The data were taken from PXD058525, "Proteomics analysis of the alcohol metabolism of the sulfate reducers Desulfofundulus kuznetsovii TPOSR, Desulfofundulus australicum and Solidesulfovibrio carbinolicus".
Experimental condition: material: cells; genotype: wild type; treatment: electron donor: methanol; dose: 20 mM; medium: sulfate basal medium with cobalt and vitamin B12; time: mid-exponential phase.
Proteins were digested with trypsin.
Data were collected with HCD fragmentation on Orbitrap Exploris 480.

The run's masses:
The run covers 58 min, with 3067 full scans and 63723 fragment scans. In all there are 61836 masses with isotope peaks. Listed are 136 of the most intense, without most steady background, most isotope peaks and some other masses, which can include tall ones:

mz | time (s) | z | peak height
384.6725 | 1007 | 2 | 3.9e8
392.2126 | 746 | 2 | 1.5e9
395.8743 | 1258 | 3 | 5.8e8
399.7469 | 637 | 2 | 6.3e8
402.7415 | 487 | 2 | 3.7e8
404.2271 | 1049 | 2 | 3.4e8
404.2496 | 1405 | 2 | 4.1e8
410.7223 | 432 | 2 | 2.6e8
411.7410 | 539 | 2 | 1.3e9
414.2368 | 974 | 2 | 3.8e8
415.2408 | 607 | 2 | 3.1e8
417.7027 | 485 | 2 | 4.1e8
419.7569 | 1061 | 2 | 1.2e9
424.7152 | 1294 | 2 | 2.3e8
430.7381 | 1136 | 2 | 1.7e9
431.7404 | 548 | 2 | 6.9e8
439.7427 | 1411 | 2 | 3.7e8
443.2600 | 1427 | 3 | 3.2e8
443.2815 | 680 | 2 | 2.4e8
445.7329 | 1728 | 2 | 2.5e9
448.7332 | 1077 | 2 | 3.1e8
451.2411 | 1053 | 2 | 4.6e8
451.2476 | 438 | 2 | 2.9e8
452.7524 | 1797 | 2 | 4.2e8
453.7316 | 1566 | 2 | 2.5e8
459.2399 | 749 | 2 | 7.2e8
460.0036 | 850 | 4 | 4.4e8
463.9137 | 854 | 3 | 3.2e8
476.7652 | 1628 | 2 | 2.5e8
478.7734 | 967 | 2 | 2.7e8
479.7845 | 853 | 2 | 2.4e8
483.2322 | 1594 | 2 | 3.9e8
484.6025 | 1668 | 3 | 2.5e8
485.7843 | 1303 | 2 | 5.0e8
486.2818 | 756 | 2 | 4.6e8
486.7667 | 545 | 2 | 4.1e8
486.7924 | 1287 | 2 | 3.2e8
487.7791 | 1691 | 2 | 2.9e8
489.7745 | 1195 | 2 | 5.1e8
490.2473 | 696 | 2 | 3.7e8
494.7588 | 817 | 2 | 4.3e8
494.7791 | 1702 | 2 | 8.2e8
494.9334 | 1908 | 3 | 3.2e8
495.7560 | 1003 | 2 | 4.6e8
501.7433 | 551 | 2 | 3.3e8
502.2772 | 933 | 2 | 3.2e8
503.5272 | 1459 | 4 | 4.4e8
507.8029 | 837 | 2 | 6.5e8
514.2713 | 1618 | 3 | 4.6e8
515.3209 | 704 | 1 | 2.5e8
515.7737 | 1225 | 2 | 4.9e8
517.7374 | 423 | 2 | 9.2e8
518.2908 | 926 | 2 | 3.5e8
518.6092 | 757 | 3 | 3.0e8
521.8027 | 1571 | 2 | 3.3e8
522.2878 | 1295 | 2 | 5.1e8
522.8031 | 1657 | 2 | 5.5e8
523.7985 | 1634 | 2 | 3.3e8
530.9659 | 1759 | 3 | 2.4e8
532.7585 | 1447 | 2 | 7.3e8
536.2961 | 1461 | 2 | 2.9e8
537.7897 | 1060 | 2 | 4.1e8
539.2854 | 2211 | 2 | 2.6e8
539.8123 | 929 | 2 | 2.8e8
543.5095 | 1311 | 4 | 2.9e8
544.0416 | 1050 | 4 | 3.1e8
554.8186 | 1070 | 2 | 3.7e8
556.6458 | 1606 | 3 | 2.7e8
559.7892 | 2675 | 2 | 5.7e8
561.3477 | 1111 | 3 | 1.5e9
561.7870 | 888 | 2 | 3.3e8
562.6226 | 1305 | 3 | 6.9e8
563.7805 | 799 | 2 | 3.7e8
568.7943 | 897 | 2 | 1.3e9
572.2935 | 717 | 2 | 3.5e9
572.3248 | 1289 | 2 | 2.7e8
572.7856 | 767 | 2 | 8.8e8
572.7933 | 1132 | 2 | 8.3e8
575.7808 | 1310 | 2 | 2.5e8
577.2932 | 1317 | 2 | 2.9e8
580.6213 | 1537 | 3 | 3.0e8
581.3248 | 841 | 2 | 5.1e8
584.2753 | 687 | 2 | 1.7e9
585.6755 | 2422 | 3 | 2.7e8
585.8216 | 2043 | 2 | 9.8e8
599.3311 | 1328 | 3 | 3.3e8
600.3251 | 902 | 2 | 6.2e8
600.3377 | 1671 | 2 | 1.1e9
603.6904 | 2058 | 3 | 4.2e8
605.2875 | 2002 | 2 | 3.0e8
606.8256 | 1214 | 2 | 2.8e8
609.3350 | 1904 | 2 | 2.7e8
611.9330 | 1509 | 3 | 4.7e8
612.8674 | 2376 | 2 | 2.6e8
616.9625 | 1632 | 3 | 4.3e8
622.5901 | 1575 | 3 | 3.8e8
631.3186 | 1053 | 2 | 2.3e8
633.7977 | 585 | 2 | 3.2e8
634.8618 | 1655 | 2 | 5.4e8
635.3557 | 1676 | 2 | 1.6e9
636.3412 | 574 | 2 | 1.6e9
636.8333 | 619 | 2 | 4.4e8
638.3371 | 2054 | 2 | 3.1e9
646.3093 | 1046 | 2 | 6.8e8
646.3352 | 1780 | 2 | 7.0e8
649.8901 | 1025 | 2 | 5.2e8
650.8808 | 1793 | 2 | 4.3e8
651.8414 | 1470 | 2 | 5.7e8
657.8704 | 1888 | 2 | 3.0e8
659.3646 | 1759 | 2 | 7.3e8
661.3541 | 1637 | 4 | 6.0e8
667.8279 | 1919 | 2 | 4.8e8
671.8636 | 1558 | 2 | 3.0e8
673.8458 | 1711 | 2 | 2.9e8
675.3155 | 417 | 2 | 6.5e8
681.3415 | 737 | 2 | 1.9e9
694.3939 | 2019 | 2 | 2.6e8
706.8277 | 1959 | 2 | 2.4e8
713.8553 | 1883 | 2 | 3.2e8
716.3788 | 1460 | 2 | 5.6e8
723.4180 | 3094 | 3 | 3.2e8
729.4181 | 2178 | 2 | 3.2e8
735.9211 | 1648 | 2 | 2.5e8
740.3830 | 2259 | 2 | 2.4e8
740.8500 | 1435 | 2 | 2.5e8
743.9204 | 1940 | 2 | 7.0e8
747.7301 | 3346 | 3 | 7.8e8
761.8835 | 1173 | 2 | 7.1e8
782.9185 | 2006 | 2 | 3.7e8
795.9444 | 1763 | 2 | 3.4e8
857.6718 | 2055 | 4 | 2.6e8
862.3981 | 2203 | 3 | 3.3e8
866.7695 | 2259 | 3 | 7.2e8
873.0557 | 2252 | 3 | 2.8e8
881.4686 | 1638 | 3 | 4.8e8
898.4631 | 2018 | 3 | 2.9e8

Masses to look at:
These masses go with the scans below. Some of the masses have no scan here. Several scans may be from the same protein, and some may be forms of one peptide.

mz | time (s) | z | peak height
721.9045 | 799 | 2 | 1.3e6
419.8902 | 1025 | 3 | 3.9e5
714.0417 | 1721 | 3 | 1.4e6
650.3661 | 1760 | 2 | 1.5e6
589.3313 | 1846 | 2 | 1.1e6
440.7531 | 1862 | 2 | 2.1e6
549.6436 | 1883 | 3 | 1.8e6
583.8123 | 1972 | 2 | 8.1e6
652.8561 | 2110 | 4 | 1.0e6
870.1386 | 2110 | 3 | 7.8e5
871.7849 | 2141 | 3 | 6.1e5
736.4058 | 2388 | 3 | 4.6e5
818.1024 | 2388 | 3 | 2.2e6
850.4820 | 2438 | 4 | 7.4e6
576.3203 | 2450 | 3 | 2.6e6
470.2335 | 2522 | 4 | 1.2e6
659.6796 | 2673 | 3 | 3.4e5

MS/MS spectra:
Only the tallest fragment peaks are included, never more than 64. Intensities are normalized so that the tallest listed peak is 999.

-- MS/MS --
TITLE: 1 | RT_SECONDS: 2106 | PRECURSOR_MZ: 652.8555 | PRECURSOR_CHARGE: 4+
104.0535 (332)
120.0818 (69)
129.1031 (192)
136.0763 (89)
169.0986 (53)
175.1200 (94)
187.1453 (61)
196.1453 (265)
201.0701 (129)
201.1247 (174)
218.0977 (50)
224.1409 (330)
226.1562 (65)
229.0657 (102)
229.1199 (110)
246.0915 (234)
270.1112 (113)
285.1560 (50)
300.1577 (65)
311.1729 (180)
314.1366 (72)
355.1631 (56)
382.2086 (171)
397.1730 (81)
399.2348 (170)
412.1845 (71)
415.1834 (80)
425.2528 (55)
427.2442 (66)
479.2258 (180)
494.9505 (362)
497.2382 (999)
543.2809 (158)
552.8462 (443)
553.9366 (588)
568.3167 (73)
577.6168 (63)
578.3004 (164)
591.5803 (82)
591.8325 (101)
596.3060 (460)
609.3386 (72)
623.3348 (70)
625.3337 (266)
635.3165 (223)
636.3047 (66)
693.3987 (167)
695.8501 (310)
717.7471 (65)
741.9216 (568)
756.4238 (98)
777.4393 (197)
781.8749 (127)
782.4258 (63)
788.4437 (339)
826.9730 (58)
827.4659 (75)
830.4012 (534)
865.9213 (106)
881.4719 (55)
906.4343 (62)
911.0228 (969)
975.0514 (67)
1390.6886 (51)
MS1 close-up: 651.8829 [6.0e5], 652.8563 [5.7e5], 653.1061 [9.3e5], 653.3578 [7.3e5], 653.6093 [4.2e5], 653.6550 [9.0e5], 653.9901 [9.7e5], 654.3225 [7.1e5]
Peak labels:
* 175.1200 = y1+
* 693.3987 = y12++
* 741.9216 = y13++
* 494.9505 = y13+++
* 777.4393 = y14++
* 826.9730 = y15++
* 911.0228 = y17++
* 717.7471 = y20+++
* 788.4437 = y22+++
* 591.5803 = y22++++
* 246.0915 = b2+
* 229.0657 = b2-NH3+
* 218.0977 = a2+
* 314.1366 = internal PDT
* 399.2348 = internal EIR
* 415.1834 = internal PDTT
* 543.2809 = internal PDTTK
* 104.0535 = immonium M
* 591.8325 = y22++++ 13C
Best match: MNPDTTKPAVAPGSLEEALLEIRR, strong
Protein: Bifunctional chorismate mutase/prephenate dehydratase (C3Y92_17730, A0A4P6HPF5, Solidesulfovibrio carbinolicus)

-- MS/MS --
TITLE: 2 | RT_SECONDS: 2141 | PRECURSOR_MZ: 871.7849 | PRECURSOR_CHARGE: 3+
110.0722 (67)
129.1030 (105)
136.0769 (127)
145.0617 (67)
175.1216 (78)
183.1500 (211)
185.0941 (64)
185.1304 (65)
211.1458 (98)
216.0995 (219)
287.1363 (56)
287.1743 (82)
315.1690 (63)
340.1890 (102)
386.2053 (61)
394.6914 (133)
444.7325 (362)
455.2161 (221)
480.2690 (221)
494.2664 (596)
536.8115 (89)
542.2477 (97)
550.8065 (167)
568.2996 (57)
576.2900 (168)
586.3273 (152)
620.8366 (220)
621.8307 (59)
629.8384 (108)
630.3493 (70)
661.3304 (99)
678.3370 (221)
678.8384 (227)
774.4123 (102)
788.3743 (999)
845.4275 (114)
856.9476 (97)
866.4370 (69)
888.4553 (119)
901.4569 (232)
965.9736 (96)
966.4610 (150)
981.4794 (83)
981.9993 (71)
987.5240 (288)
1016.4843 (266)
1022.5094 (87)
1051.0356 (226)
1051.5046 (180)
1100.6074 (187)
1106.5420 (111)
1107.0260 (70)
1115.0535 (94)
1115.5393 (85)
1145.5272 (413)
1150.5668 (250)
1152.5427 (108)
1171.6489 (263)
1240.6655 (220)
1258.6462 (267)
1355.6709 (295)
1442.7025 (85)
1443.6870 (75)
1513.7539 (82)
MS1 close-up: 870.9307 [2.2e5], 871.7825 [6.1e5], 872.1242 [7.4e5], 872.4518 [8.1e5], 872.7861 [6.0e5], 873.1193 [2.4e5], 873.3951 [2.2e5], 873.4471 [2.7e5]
Peak labels:
* 175.1216 = y1+
* 576.2900 = y4+
* 788.3743 = y6+
* 394.6914 = y6++
* 901.4569 = y7+
* 1016.4843 = y8+
* 1145.5272 = y9+
* 1355.6709 = y11+
* 678.3370 = y11++
* 1442.7025 = y12+
* 1513.7539 = y13+
* 185.1304 = b2+
* 661.3304 = b6+
* 774.4123 = b7+
* 888.4553 = b8+
* 444.7325 = b8++
* 987.5240 = b9+
* 494.2664 = b9++
* 1100.6074 = b10+
* 550.8065 = b10++
* 1171.6489 = b11+
* 586.3273 = b11++
* 629.8384 = b12++
* 856.9476 = b16++
* 1240.6655 = b12-H2O+
* 620.8366 = b12-H2O++
* 183.1500 = internal PI-CO
* 185.0941 = internal SP
* 211.1458 = internal PI
* 340.1890 = internal PIE
* 455.2161 = internal PIED
* 568.2996 = internal PIEDL
* 110.0722 = immonium H
* 678.8384 = y11++ 13C
Best match: LAAMHHLNVLASPIEDLPDNWTR, very strong
Protein: Bifunctional chorismate mutase/prephenate dehydratase (C3Y92_17730, A0A4P6HPF5, Solidesulfovibrio carbinolicus)

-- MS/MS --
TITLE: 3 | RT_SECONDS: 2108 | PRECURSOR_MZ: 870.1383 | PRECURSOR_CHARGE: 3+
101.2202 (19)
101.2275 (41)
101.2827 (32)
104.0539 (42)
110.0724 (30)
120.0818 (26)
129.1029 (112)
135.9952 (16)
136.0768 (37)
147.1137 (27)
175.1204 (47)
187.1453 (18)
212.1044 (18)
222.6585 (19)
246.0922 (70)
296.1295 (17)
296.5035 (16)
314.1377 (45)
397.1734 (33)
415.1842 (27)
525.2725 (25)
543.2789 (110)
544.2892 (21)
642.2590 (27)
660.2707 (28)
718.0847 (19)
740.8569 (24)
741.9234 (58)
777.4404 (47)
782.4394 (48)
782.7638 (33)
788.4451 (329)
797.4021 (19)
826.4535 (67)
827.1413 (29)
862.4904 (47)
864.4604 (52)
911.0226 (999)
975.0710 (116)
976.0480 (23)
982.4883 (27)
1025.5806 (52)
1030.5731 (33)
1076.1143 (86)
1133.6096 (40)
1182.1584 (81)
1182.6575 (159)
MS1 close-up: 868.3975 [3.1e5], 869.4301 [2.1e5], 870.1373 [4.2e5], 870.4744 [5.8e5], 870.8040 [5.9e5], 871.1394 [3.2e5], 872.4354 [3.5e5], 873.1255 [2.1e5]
The same neutral mass as scan 1, in a different charge state and at about the same time. Recurring here: that scan's b2+, y1+, y13++, y14++, y17++ and y22+++.
Peak labels:
* 175.1204 = y1+
* 222.6585 = y3++
* 741.9234 = y13++
* 777.4404 = y14++
* 862.4904 = y16++
* 911.0226 = y17++
* 975.0710 = y18++
* 1076.1143 = y20++
* 1182.1584 = y22++
* 788.4451 = y22+++
* 826.4535 = y23+++
* 246.0922 = b2+
* 660.2707 = b6+
* 642.2590 = b6-H2O+
* 864.4604 = precursor-NH3+++
* 212.1044 = internal NP
* 314.1377 = internal PDT
* 415.1842 = internal PDTT
* 543.2789 = internal PDTTK
* 104.0539 = immonium M
* 1182.6575 = y22++ 13C
Best match: MNPDTTKPAVAPGSLEEALLEIRR, strong
Protein: Bifunctional chorismate mutase/prephenate dehydratase (C3Y92_17730, A0A4P6HPF5, Solidesulfovibrio carbinolicus)

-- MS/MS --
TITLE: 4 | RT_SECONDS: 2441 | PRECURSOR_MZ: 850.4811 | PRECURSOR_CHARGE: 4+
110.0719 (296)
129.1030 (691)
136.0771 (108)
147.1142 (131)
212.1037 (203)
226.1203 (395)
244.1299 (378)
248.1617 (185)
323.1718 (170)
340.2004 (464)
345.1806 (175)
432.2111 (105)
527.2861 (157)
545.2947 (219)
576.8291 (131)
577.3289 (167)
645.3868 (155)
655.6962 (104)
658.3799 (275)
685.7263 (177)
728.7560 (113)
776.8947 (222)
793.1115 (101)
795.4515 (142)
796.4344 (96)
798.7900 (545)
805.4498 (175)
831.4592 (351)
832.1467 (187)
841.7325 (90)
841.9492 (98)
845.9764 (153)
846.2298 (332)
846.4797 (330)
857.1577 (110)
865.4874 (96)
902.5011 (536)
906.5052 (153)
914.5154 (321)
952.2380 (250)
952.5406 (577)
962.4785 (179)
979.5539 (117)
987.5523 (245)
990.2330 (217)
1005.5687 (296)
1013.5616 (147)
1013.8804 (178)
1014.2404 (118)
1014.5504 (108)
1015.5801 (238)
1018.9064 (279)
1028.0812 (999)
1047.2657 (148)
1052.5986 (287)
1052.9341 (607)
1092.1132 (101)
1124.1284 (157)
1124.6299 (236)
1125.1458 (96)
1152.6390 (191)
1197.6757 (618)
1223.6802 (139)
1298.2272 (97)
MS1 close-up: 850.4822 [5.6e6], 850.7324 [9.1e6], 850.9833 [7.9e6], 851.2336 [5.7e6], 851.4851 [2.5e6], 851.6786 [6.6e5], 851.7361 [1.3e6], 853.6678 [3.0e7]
Peak labels:
* 147.1142 = y1+
* 248.1617 = y2+
* 645.3868 = y6+
* 831.4592 = y8+
* 902.5011 = y9+
* 1015.5801 = y10+
* 1152.6390 = y11+
* 576.8291 = y11++
* 1223.6802 = y12+
* 979.5539 = y19++
* 1028.0812 = y20++
* 685.7263 = y20+++
* 1092.1132 = y21++
* 1197.6757 = y23++
* 798.7900 = y23+++
* 865.4874 = y25+++
* 914.5154 = y26+++
* 1018.9064 = y29+++
* 1052.5986 = y30+++
* 244.1299 = b2+
* 345.1806 = b3+
* 432.2111 = b4+
* 545.2947 = b5+
* 658.3799 = b6+
* 805.4498 = b7+
* 906.5052 = b8+
* 1005.5687 = b9+
* 1124.1284 = b21++
* 795.4515 = b22+++
* 1013.5616 = b29+++
* 129.1030 = y1-H2O+
* 226.1203 = b2-H2O+
* 527.2861 = b5-H2O+
* 987.5523 = b9-H2O+
* 845.9764 = precursor-H2O++++
* 846.2298 = precursor-NH3++++
* 212.1037 = internal PN
* 340.2004 = internal PNK
* 110.0719 = immonium H
* 577.3289 = y11++ 13C
* 846.4797 = precursor-NH3++++ 13C
* 1052.9341 = y30+++ 13C
* 1124.6299 = b21++ 13C
Best match: DKTSLLFTVPNKPGSLHQVLAHLAGEGINLTK, very strong
Protein: Bifunctional chorismate mutase/prephenate dehydratase (C3Y92_17730, A0A4P6HPF5, Solidesulfovibrio carbinolicus)

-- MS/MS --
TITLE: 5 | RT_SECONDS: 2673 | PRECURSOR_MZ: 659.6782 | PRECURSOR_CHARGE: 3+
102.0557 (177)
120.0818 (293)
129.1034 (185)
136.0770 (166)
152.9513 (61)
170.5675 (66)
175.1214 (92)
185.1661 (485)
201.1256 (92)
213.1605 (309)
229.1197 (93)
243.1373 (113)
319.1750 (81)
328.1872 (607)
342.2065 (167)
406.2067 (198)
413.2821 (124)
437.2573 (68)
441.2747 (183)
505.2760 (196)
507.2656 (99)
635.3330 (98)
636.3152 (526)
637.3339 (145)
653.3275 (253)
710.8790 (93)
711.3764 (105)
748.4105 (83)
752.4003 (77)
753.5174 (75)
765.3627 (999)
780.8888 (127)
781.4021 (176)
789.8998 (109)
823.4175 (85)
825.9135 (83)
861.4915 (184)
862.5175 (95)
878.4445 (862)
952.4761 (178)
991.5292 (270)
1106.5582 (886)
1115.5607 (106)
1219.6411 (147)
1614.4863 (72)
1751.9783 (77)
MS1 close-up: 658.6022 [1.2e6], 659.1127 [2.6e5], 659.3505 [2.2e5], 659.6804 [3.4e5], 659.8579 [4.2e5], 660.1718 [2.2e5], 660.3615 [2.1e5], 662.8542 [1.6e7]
Peak labels:
* 175.1214 = y1+
* 437.2573 = y3+
* 653.3275 = y5+
* 752.4003 = y6+
* 823.4175 = y7+
* 952.4761 = y8+
* 507.2656 = b4+
* 635.3330 = b5+
* 748.4105 = b6+
* 861.4915 = b7+
* 102.0557 = immonium E
* 136.0770 = immonium Y
Best match: HQLQQLLYEAVTDYVR as its M+1 isotope, strong
Protein: Helicase (C3Y92_05985, A0A4P6HIZ8, Solidesulfovibrio carbinolicus)

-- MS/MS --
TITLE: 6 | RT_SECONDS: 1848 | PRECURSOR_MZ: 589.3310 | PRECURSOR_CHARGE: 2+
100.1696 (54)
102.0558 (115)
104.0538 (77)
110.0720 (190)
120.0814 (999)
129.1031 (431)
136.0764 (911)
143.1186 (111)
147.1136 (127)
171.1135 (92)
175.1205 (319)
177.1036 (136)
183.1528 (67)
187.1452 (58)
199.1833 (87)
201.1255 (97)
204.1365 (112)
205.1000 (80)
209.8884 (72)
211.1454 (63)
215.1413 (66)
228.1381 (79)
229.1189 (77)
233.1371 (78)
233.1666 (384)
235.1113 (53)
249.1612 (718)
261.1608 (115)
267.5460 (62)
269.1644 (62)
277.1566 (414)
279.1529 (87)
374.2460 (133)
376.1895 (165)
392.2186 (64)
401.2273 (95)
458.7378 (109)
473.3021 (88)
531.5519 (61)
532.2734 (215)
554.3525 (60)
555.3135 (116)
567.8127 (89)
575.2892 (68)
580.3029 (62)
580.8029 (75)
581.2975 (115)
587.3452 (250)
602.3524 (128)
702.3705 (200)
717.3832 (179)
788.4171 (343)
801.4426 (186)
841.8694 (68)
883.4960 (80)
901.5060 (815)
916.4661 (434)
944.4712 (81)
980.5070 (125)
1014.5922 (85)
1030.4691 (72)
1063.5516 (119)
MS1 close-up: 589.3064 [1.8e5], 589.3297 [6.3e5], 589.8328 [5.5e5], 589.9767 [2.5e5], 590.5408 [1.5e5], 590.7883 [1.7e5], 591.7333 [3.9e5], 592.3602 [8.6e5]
Peak labels:
* 147.1136 = y1+
* 204.1365 = y2+
* 374.2460 = y4+
* 473.3021 = y5+
* 602.3524 = y6+
* 717.3832 = y7+
* 788.4171 = y8+
* 901.5060 = y9+
* 1014.5922 = y10+
* 277.1566 = b2+
* 129.1031 = y1-H2O+
* 883.4960 = y9-H2O+
* 249.1612 = a2+
* 228.1381 = internal GLG
* 102.0558 = immonium E
* 136.0764 = immonium Y
Best match: YLLADEVGLGK, very strong
Protein: Helicase (C3Y92_05985, A0A4P6HIZ8, Solidesulfovibrio carbinolicus)

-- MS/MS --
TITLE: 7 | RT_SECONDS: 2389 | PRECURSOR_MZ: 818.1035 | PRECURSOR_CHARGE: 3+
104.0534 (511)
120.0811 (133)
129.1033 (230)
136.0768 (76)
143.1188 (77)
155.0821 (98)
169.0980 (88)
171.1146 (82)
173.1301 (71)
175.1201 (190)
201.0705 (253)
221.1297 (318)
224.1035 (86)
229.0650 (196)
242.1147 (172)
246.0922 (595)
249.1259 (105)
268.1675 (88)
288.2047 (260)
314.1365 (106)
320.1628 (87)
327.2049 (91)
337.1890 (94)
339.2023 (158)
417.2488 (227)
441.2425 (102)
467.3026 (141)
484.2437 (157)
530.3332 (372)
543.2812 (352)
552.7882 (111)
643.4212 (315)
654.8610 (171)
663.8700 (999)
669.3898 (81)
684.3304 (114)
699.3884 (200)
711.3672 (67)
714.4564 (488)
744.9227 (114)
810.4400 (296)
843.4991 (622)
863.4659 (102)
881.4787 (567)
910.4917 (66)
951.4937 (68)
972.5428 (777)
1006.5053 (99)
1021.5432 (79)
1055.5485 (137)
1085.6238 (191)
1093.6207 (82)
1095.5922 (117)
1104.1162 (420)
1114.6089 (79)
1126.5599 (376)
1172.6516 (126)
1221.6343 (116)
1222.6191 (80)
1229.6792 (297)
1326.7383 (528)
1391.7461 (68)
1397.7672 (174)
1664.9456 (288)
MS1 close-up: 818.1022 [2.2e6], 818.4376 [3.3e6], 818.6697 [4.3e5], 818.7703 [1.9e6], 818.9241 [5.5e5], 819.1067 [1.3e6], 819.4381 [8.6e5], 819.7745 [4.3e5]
Relative to scan 1, the neutral mass is about 156.10 Da lighter. Shared peaks include scan 1's b2+ and y1+. Shifted by that mass, divided by the ion's charge: scan 1's y13++ to 663.8700 (y12++ here), y14++ to 699.3884 (y13++ here).
Peak labels:
* 175.1201 = y1+
* 288.2047 = y2+
* 417.2488 = y3+
* 530.3332 = y4+
* 643.4212 = y5+
* 714.4564 = y6+
* 843.4991 = y7+
* 972.5428 = y8+
* 1085.6238 = y9+
* 1172.6516 = y10+
* 1229.6792 = y11+
* 1326.7383 = y12+
* 663.8700 = y12++
* 1397.7672 = y13+
* 699.3884 = y13++
* 1664.9456 = y16+
* 1104.1162 = y21++
* 246.0922 = b2+
* 1126.5599 = b11+
* 684.3304 = b14++
* 654.8610 = y12-H2O++
* 1095.5922 = y21-NH3++
* 229.0650 = b2-NH3+
* 143.1188 = internal AV-CO
* 155.0821 = internal PG
* 169.0980 = internal PA
* 171.1146 = internal AV
* 224.1035 = internal PGS-H2O
* 242.1147 = internal PGS
* 268.1675 = internal PAV
* 314.1365 = internal PDT
* 327.2049 = internal TKP
* 339.2023 = internal PAVA
* 484.2437 = internal PGSLE
* 543.2812 = internal PDTTK
* 104.0534 = immonium M
Best match: MNPDTTKPAVAPGSLEEALLEIR, very strong
Protein: Bifunctional chorismate mutase/prephenate dehydratase (C3Y92_17730, A0A4P6HPF5, Solidesulfovibrio carbinolicus)

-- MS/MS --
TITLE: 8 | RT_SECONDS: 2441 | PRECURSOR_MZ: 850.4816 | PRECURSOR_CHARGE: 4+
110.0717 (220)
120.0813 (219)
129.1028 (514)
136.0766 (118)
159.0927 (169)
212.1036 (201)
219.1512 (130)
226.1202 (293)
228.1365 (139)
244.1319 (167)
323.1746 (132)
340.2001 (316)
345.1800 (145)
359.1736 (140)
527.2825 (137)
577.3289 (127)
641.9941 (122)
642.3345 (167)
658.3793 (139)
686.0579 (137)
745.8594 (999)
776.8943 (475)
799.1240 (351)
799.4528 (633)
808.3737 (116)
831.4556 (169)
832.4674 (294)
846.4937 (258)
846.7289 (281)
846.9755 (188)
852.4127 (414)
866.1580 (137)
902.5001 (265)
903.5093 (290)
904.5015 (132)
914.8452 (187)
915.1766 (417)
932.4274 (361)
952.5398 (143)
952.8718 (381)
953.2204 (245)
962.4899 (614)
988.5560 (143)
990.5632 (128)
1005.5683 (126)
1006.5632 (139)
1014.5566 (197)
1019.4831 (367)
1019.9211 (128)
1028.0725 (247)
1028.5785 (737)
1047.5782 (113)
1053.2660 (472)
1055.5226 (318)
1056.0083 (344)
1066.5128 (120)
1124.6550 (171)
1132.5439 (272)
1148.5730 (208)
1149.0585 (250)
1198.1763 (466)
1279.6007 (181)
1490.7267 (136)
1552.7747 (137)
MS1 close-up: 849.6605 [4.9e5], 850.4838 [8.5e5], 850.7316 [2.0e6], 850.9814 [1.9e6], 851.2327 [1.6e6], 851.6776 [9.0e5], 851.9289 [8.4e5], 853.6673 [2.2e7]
Same precursor as scan 4 and at about the same time. The peaks in common include scan 4's b2+, b3+, b6+, b9+, y8+, y9+ and y20++.
Peak labels:
* 831.4556 = y8+
* 902.5001 = y9+
* 1028.0725 = y20++
* 244.1319 = b2+
* 345.1800 = b3+
* 658.3793 = b6+
* 1005.5683 = b9+
* 129.1028 = y1-H2O+
* 226.1202 = b2-H2O+
* 527.2825 = b5-H2O+
* 988.5560 = b9-NH3+
* 110.0717 = immonium H
* 120.0813 = immonium F
* 903.5093 = y9+ 13C
* 1006.5632 = b9+ 13C
Best match: DKTSLLFTVPNKPGSLHQVLAHLAGEGINLTK, weak
Protein: Bifunctional chorismate mutase/prephenate dehydratase (C3Y92_17730, A0A4P6HPF5, Solidesulfovibrio carbinolicus), if the peptide is right

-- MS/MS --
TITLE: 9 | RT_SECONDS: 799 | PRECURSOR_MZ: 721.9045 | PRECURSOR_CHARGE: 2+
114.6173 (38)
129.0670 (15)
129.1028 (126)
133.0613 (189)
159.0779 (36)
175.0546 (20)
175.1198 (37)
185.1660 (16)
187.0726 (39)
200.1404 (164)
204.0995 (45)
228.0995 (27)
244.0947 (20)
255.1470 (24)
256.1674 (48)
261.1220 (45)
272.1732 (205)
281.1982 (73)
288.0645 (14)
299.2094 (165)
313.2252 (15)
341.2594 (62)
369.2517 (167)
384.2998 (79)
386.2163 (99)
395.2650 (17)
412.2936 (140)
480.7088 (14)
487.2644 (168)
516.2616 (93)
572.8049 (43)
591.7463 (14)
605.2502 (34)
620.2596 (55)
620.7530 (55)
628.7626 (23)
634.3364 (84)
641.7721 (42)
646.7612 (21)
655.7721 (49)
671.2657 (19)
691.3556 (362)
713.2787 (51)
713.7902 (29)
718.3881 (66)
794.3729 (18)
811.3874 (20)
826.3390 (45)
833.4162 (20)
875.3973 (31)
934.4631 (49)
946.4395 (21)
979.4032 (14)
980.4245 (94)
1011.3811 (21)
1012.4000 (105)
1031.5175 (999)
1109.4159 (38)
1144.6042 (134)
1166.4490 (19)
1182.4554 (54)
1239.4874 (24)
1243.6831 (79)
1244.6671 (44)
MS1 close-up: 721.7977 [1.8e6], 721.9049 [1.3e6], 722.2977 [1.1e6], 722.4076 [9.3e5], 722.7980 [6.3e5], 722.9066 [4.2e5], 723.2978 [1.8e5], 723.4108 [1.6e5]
Peak labels:
* 175.1198 = y1+
* 718.3881 = y8+
* 833.4162 = y9+
* 934.4631 = y10+
* 1031.5175 = y11+
* 516.2616 = y11++
* 1144.6042 = y12+
* 572.8049 = y12++
* 200.1404 = b2+
* 299.2094 = b3+
* 412.2936 = b4+
* 281.1982 = b3-H2O+
* 395.2650 = b4-NH3+
* 384.2998 = a4+
* 341.2594 = internal KVI
Best match: AKVIPTDSTAAAAAR, very strong
Protein: Bifunctional chorismate mutase/prephenate dehydratase (C3Y92_17730, A0A4P6HPF5, Solidesulfovibrio carbinolicus)

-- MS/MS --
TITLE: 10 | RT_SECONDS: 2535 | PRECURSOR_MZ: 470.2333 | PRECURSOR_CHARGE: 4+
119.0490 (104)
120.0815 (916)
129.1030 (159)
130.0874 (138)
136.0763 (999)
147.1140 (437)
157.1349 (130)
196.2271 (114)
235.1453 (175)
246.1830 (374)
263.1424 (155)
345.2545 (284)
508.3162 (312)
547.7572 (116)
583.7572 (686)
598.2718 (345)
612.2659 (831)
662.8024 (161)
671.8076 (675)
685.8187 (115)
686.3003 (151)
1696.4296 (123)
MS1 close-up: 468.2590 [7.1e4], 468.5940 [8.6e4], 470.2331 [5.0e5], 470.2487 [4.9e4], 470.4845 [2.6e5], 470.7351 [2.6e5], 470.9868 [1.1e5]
Peak labels: none made
Best match: unknown

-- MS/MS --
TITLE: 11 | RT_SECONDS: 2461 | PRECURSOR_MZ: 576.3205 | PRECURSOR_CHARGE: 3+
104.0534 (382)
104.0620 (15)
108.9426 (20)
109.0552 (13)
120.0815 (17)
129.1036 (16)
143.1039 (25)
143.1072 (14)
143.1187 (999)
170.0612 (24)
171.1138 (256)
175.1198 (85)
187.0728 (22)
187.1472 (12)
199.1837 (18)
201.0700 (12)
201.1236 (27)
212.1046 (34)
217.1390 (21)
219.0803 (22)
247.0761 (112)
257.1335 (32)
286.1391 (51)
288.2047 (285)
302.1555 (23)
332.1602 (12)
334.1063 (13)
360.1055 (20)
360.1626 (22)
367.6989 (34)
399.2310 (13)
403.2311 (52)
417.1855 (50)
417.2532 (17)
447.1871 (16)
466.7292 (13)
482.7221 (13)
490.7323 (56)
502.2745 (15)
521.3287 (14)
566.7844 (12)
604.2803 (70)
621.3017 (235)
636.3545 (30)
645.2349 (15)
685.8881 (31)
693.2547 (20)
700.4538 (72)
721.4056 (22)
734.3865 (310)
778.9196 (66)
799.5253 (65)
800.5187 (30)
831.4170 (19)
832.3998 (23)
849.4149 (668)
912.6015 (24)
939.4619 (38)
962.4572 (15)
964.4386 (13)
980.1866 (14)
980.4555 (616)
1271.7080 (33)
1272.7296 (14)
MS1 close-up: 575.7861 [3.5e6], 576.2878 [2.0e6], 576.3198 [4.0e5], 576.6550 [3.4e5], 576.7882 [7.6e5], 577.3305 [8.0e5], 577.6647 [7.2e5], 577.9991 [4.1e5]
Peak labels:
* 175.1198 = y1+
* 417.2532 = y3+
* 700.4538 = y6+
* 799.5253 = y7+
* 912.6015 = y8+
* 521.3287 = y9++
* 1271.7080 = y11+
* 636.3545 = y11++
* 685.8881 = y12++
* 721.4056 = y13++
* 778.9196 = y14++
* 171.1138 = b2+
* 286.1391 = b3+
* 143.1187 = a2+
* 360.1055 = internal DDE
Best match: GIDAVDDEIVGLLNKR, very strong
Protein: Bifunctional chorismate mutase/prephenate dehydratase (C3Y92_17730, A0A4P6HPF5, Solidesulfovibrio carbinolicus)

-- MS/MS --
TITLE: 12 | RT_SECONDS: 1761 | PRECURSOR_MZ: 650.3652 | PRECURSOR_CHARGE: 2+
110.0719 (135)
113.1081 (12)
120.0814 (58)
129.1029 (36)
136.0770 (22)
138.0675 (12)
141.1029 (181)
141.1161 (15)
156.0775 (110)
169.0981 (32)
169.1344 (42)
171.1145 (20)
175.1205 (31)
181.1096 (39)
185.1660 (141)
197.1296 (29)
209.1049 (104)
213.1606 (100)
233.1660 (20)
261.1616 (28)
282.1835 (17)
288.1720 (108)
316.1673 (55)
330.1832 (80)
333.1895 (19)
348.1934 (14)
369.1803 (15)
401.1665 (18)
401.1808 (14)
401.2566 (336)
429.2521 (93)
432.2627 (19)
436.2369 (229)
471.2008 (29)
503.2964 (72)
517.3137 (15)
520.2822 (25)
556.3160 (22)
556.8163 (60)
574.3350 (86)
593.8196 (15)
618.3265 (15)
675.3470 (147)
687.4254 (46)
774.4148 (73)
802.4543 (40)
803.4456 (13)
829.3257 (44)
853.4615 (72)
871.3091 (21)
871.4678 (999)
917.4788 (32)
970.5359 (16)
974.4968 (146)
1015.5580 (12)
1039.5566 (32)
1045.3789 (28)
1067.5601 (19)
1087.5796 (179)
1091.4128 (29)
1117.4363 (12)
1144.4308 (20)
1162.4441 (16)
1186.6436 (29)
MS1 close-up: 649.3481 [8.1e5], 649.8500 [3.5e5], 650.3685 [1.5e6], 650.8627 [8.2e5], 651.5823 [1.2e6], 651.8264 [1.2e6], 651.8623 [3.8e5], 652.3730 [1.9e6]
Peak labels:
* 175.1205 = y1+
* 517.3137 = y4+
* 574.3350 = y5+
* 687.4254 = y6+
* 802.4543 = y7+
* 917.4788 = y8+
* 974.4968 = y9+
* 1087.5796 = y10+
* 1186.6436 = y11+
* 593.8196 = y11++
* 213.1606 = b2+
* 556.3160 = y5-H2O+
* 185.1660 = a2+
Best match: LVLGDDIGTLQR, strong
Protein: Helicase (C3Y92_05985, A0A4P6HIZ8, Solidesulfovibrio carbinolicus)

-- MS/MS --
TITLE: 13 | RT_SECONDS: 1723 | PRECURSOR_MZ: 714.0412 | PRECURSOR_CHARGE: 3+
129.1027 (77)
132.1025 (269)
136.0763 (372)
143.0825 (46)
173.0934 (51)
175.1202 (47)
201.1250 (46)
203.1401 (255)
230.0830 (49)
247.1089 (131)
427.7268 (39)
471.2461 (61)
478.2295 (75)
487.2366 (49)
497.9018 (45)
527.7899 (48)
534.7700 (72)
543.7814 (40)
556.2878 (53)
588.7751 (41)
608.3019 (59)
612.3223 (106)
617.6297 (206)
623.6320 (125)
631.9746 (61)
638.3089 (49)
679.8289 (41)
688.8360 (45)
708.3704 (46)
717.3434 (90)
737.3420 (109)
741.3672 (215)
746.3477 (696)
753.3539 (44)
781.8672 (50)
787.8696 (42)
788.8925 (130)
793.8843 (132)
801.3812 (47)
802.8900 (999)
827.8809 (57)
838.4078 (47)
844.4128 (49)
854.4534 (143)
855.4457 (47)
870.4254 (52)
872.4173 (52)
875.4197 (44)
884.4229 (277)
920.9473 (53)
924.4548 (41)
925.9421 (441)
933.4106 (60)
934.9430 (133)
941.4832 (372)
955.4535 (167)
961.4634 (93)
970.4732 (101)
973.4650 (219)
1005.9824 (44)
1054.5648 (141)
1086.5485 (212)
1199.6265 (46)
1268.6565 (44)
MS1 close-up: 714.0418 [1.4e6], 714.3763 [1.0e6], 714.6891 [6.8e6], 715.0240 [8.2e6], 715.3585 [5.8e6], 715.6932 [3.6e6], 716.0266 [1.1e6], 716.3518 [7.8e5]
Peak labels:
* 175.1202 = y1+
* 612.3223 = y5+
* 741.3672 = y6+
* 854.4534 = y7+
* 427.7268 = y7++
* 941.4832 = y8+
* 471.2461 = y8++
* 1054.5648 = y9+
* 527.7899 = y9++
* 801.3812 = b7+
* 872.4173 = b8+
* 973.4650 = b9+
* 487.2366 = b9++
* 1086.5485 = b10+
* 543.7814 = b10++
* 1199.6265 = b11+
* 924.4548 = y8-NH3+
* 955.4535 = b9-H2O+
* 478.2295 = b9-H2O++
* 534.7700 = b10-H2O++
* 1268.6565 = b12-H2O+
* 173.0934 = a2+
* 708.3704 = precursor-NH3+++
Best match: EADRLTDATLLSLENSHVR, very strong
Protein: Helicase (C3Y92_05985, A0A4P6HIZ8, Solidesulfovibrio carbinolicus)

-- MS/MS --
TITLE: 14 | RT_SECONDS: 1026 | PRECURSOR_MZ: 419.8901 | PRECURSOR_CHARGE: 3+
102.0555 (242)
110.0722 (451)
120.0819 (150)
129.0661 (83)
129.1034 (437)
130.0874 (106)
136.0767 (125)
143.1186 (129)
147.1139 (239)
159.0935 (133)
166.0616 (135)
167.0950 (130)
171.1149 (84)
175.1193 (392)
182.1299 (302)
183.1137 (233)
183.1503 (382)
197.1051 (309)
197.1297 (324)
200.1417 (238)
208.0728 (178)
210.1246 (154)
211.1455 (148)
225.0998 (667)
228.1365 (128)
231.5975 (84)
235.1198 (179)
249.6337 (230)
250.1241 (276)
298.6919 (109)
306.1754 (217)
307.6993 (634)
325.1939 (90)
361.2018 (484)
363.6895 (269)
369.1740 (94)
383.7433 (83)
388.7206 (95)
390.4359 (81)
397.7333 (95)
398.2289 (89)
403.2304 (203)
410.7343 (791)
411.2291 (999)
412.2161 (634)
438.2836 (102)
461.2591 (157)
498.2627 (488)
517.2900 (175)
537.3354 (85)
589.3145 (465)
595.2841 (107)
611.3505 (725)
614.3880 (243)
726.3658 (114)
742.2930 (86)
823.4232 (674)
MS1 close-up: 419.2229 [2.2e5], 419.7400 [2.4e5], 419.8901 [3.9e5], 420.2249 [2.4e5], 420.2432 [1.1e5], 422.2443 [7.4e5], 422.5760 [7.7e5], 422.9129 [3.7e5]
Peak labels:
* 175.1193 = y1+
* 403.2304 = y3+
* 589.3145 = y4+
* 726.3658 = y5+
* 363.6895 = y5++
* 823.4232 = y6+
* 412.2161 = y6++
* 517.2900 = y8++
* 225.0998 = b2+
* 197.1051 = a2+
* 102.0555 = immonium E
* 110.0722 = immonium H
* 159.0935 = immonium W
Best match: SHPLPHWVER, very strong
Protein: Helicase (C3Y92_05985, A0A4P6HIZ8, Solidesulfovibrio carbinolicus)

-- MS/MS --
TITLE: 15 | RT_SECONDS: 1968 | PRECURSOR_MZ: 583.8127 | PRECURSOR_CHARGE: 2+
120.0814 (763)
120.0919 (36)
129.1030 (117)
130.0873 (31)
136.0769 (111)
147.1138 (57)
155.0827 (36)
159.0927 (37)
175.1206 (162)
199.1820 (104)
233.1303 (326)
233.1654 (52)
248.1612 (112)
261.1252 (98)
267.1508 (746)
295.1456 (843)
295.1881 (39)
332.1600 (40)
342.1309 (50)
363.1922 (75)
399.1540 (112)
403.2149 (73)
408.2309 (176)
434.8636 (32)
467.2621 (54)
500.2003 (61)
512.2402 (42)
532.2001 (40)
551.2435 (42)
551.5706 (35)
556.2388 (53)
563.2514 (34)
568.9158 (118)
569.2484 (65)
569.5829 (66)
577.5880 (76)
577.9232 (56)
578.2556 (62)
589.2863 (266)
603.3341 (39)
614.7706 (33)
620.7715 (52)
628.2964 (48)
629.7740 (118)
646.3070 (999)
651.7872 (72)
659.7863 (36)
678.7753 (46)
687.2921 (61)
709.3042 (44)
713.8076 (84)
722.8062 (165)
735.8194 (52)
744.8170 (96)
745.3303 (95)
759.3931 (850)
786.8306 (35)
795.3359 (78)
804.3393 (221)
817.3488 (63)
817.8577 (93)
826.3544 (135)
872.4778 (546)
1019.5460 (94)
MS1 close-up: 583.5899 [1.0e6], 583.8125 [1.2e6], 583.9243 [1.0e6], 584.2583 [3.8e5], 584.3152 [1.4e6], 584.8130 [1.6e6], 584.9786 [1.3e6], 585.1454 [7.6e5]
Peak labels:
* 147.1138 = y1+
* 248.1612 = y2+
* 363.1922 = y3+
* 589.2863 = y5+
* 646.3070 = y6+
* 759.3931 = y7+
* 872.4778 = y8+
* 1019.5460 = y9+
* 295.1456 = b2+
* 408.2309 = b3+
* 129.1030 = y1-H2O+
* 130.0873 = y1-NH3+
* 628.2964 = y6-H2O+
* 267.1508 = a2+
* 155.0827 = internal GP
* 342.1309 = internal PED
* 399.1540 = internal GPED
* 120.0814 = immonium F
Best match: FFIIGPEDTK, very strong
Protein: Bifunctional chorismate mutase/prephenate dehydratase (C3Y92_17730, A0A4P6HPF5, Solidesulfovibrio carbinolicus)

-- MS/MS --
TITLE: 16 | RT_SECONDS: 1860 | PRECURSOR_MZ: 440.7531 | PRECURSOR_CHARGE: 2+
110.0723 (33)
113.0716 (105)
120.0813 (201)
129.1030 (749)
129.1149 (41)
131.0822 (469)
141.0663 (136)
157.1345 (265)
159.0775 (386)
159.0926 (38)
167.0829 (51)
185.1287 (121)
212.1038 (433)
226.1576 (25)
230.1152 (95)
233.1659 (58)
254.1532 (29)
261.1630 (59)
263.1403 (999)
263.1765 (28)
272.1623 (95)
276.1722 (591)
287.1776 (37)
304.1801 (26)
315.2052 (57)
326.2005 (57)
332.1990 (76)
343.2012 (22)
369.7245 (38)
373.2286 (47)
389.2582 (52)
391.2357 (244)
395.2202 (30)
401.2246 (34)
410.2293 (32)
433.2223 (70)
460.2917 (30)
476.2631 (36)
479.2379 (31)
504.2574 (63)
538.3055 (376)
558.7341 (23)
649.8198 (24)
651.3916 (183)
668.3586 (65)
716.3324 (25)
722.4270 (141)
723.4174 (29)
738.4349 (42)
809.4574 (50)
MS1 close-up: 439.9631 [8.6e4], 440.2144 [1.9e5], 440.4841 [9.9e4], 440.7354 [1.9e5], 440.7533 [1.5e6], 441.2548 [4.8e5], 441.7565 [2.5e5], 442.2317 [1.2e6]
Peak labels:
* 263.1403 = y2+
* 391.2357 = y3+
* 538.3055 = y4+
* 651.3916 = y5+
* 326.2005 = y5++
* 722.4270 = y6+
* 809.4574 = y7+
* 159.0775 = b2+
* 230.1152 = b3+
* 343.2012 = b4+
* 373.2286 = y3-H2O+
* 141.0663 = b2-H2O+
* 212.1038 = b3-H2O+
* 131.0822 = a2+
* 315.2052 = a4+
* 157.1345 = internal AI-CO
* 185.1287 = internal AI
* 226.1576 = internal KP
* 233.1659 = internal IF-CO
* 254.1532 = internal SAI-H2O
* 261.1630 = internal IF
* 272.1623 = internal SAI
* 276.1722 = internal FK
* 332.1990 = internal AIF
* 389.2582 = internal IFK
* 460.2917 = internal AIFK
* 120.0813 = immonium F
Best match: ASAIFKPF, very strong
Protein: Bifunctional chorismate mutase/prephenate dehydratase (C3Y92_17730, A0A4P6HPF5, Solidesulfovibrio carbinolicus)

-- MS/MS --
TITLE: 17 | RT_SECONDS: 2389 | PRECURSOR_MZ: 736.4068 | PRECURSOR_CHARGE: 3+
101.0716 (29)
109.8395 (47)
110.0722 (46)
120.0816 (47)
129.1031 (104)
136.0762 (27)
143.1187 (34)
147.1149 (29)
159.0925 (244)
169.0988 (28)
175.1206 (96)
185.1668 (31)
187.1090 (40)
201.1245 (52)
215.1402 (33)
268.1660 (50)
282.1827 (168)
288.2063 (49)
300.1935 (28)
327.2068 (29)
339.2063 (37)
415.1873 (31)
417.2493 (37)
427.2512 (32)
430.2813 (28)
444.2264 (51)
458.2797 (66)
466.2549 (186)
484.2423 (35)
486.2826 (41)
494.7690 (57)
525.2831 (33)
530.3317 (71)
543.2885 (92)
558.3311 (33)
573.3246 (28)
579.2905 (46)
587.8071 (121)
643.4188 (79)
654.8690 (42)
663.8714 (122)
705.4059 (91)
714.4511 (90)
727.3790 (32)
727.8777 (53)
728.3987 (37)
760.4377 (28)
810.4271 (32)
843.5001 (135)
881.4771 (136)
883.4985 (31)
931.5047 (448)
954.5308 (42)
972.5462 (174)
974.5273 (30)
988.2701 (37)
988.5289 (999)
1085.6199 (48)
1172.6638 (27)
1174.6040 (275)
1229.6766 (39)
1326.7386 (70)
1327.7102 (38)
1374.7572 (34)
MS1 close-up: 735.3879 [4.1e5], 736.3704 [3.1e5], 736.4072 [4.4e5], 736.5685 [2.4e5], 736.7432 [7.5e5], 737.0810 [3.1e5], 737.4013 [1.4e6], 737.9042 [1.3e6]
Against scan 7, this peptide measures about 245.09 Da lighter. The two peak together, so the shorter may have broken off the longer in the ion source. The peaks in common include scan 7's y6+, y7+, y8+, y9+, y10+, y11+, y12+ and y12++. Shifted by that mass: that scan's b11+ to 881.4771 (b9+ here).
Peak labels:
* 175.1206 = y1+
* 288.2063 = y2+
* 417.2493 = y3+
* 530.3317 = y4+
* 643.4188 = y5+
* 714.4511 = y6+
* 843.5001 = y7+
* 972.5462 = y8+
* 1085.6199 = y9+
* 1172.6638 = y10+
* 1229.6766 = y11+
* 1326.7386 = y12+
* 663.8714 = y12++
* 415.1873 = b4+
* 543.2885 = b5+
* 810.4271 = b8+
* 881.4771 = b9+
* 954.5308 = y8-H2O+
* 654.8690 = y12-H2O++
* 268.1660 = internal PAV
* 327.2068 = internal TKP
* 339.2063 = internal PAVA
* 484.2423 = internal PGSLE
Best match: PDTTKPAVAPGSLEEALLEIR, very strong
Protein: Bifunctional chorismate mutase/prephenate dehydratase (C3Y92_17730, A0A4P6HPF5, Solidesulfovibrio carbinolicus)

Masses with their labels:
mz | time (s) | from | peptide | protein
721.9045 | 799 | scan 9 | AKVIPTDSTAAAAAR | Bifunctional chorismate mutase/prephenate dehydratase (A0A4P6HPF5)
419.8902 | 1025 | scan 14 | SHPLPHWVER | Helicase (A0A4P6HIZ8)
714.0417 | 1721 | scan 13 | EADRLTDATLLSLENSHVR | Helicase (A0A4P6HIZ8)
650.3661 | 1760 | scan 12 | LVLGDDIGTLQR | Helicase (A0A4P6HIZ8)
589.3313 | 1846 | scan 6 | YLLADEVGLGK | Helicase (A0A4P6HIZ8)
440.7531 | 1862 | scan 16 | ASAIFKPF | Bifunctional chorismate mutase/prephenate dehydratase (A0A4P6HPF5)
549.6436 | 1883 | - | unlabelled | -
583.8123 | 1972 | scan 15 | FFIIGPEDTK | Bifunctional chorismate mutase/prephenate dehydratase (A0A4P6HPF5)
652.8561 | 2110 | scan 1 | MNPDTTKPAVAPGSLEEALLEIRR | Bifunctional chorismate mutase/prephenate dehydratase (A0A4P6HPF5)
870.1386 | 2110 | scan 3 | MNPDTTKPAVAPGSLEEALLEIRR | Bifunctional chorismate mutase/prephenate dehydratase (A0A4P6HPF5)
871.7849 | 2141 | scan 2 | LAAMHHLNVLASPIEDLPDNWTR | Bifunctional chorismate mutase/prephenate dehydratase (A0A4P6HPF5)
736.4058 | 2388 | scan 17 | PDTTKPAVAPGSLEEALLEIR | Bifunctional chorismate mutase/prephenate dehydratase (A0A4P6HPF5)
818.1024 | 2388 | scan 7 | MNPDTTKPAVAPGSLEEALLEIR | Bifunctional chorismate mutase/prephenate dehydratase (A0A4P6HPF5)
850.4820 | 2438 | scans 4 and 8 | DKTSLLFTVPNKPGSLHQVLAHLAGEGINLTK | Bifunctional chorismate mutase/prephenate dehydratase (A0A4P6HPF5)
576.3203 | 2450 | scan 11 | GIDAVDDEIVGLLNKR | Bifunctional chorismate mutase/prephenate dehydratase (A0A4P6HPF5)
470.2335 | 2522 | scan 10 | unlabelled | -
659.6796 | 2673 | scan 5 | HQLQQLLYEAVTDYVR as its M+1 isotope | Helicase (A0A4P6HIZ8)

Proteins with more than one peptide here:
- Scans 1, 2, 3, 4, 7, 9, 11, 15, 16 and 17: 9 peptides of Bifunctional chorismate mutase/prephenate dehydratase (C3Y92_17730, A0A4P6HPF5, Solidesulfovibrio carbinolicus). These scans cover residues 1-40, 55-62, 221-235, 250-282 and 287-318 of its 384 residues. Scan 8 may belong here too.
- Scans 5, 6, 12, 13 and 14: 5 peptides of Helicase (C3Y92_05985, A0A4P6HIZ8, Solidesulfovibrio carbinolicus). These scans cover residues 116-126, 172-183, 347-362, 702-711 and 750-768 of its 964 residues.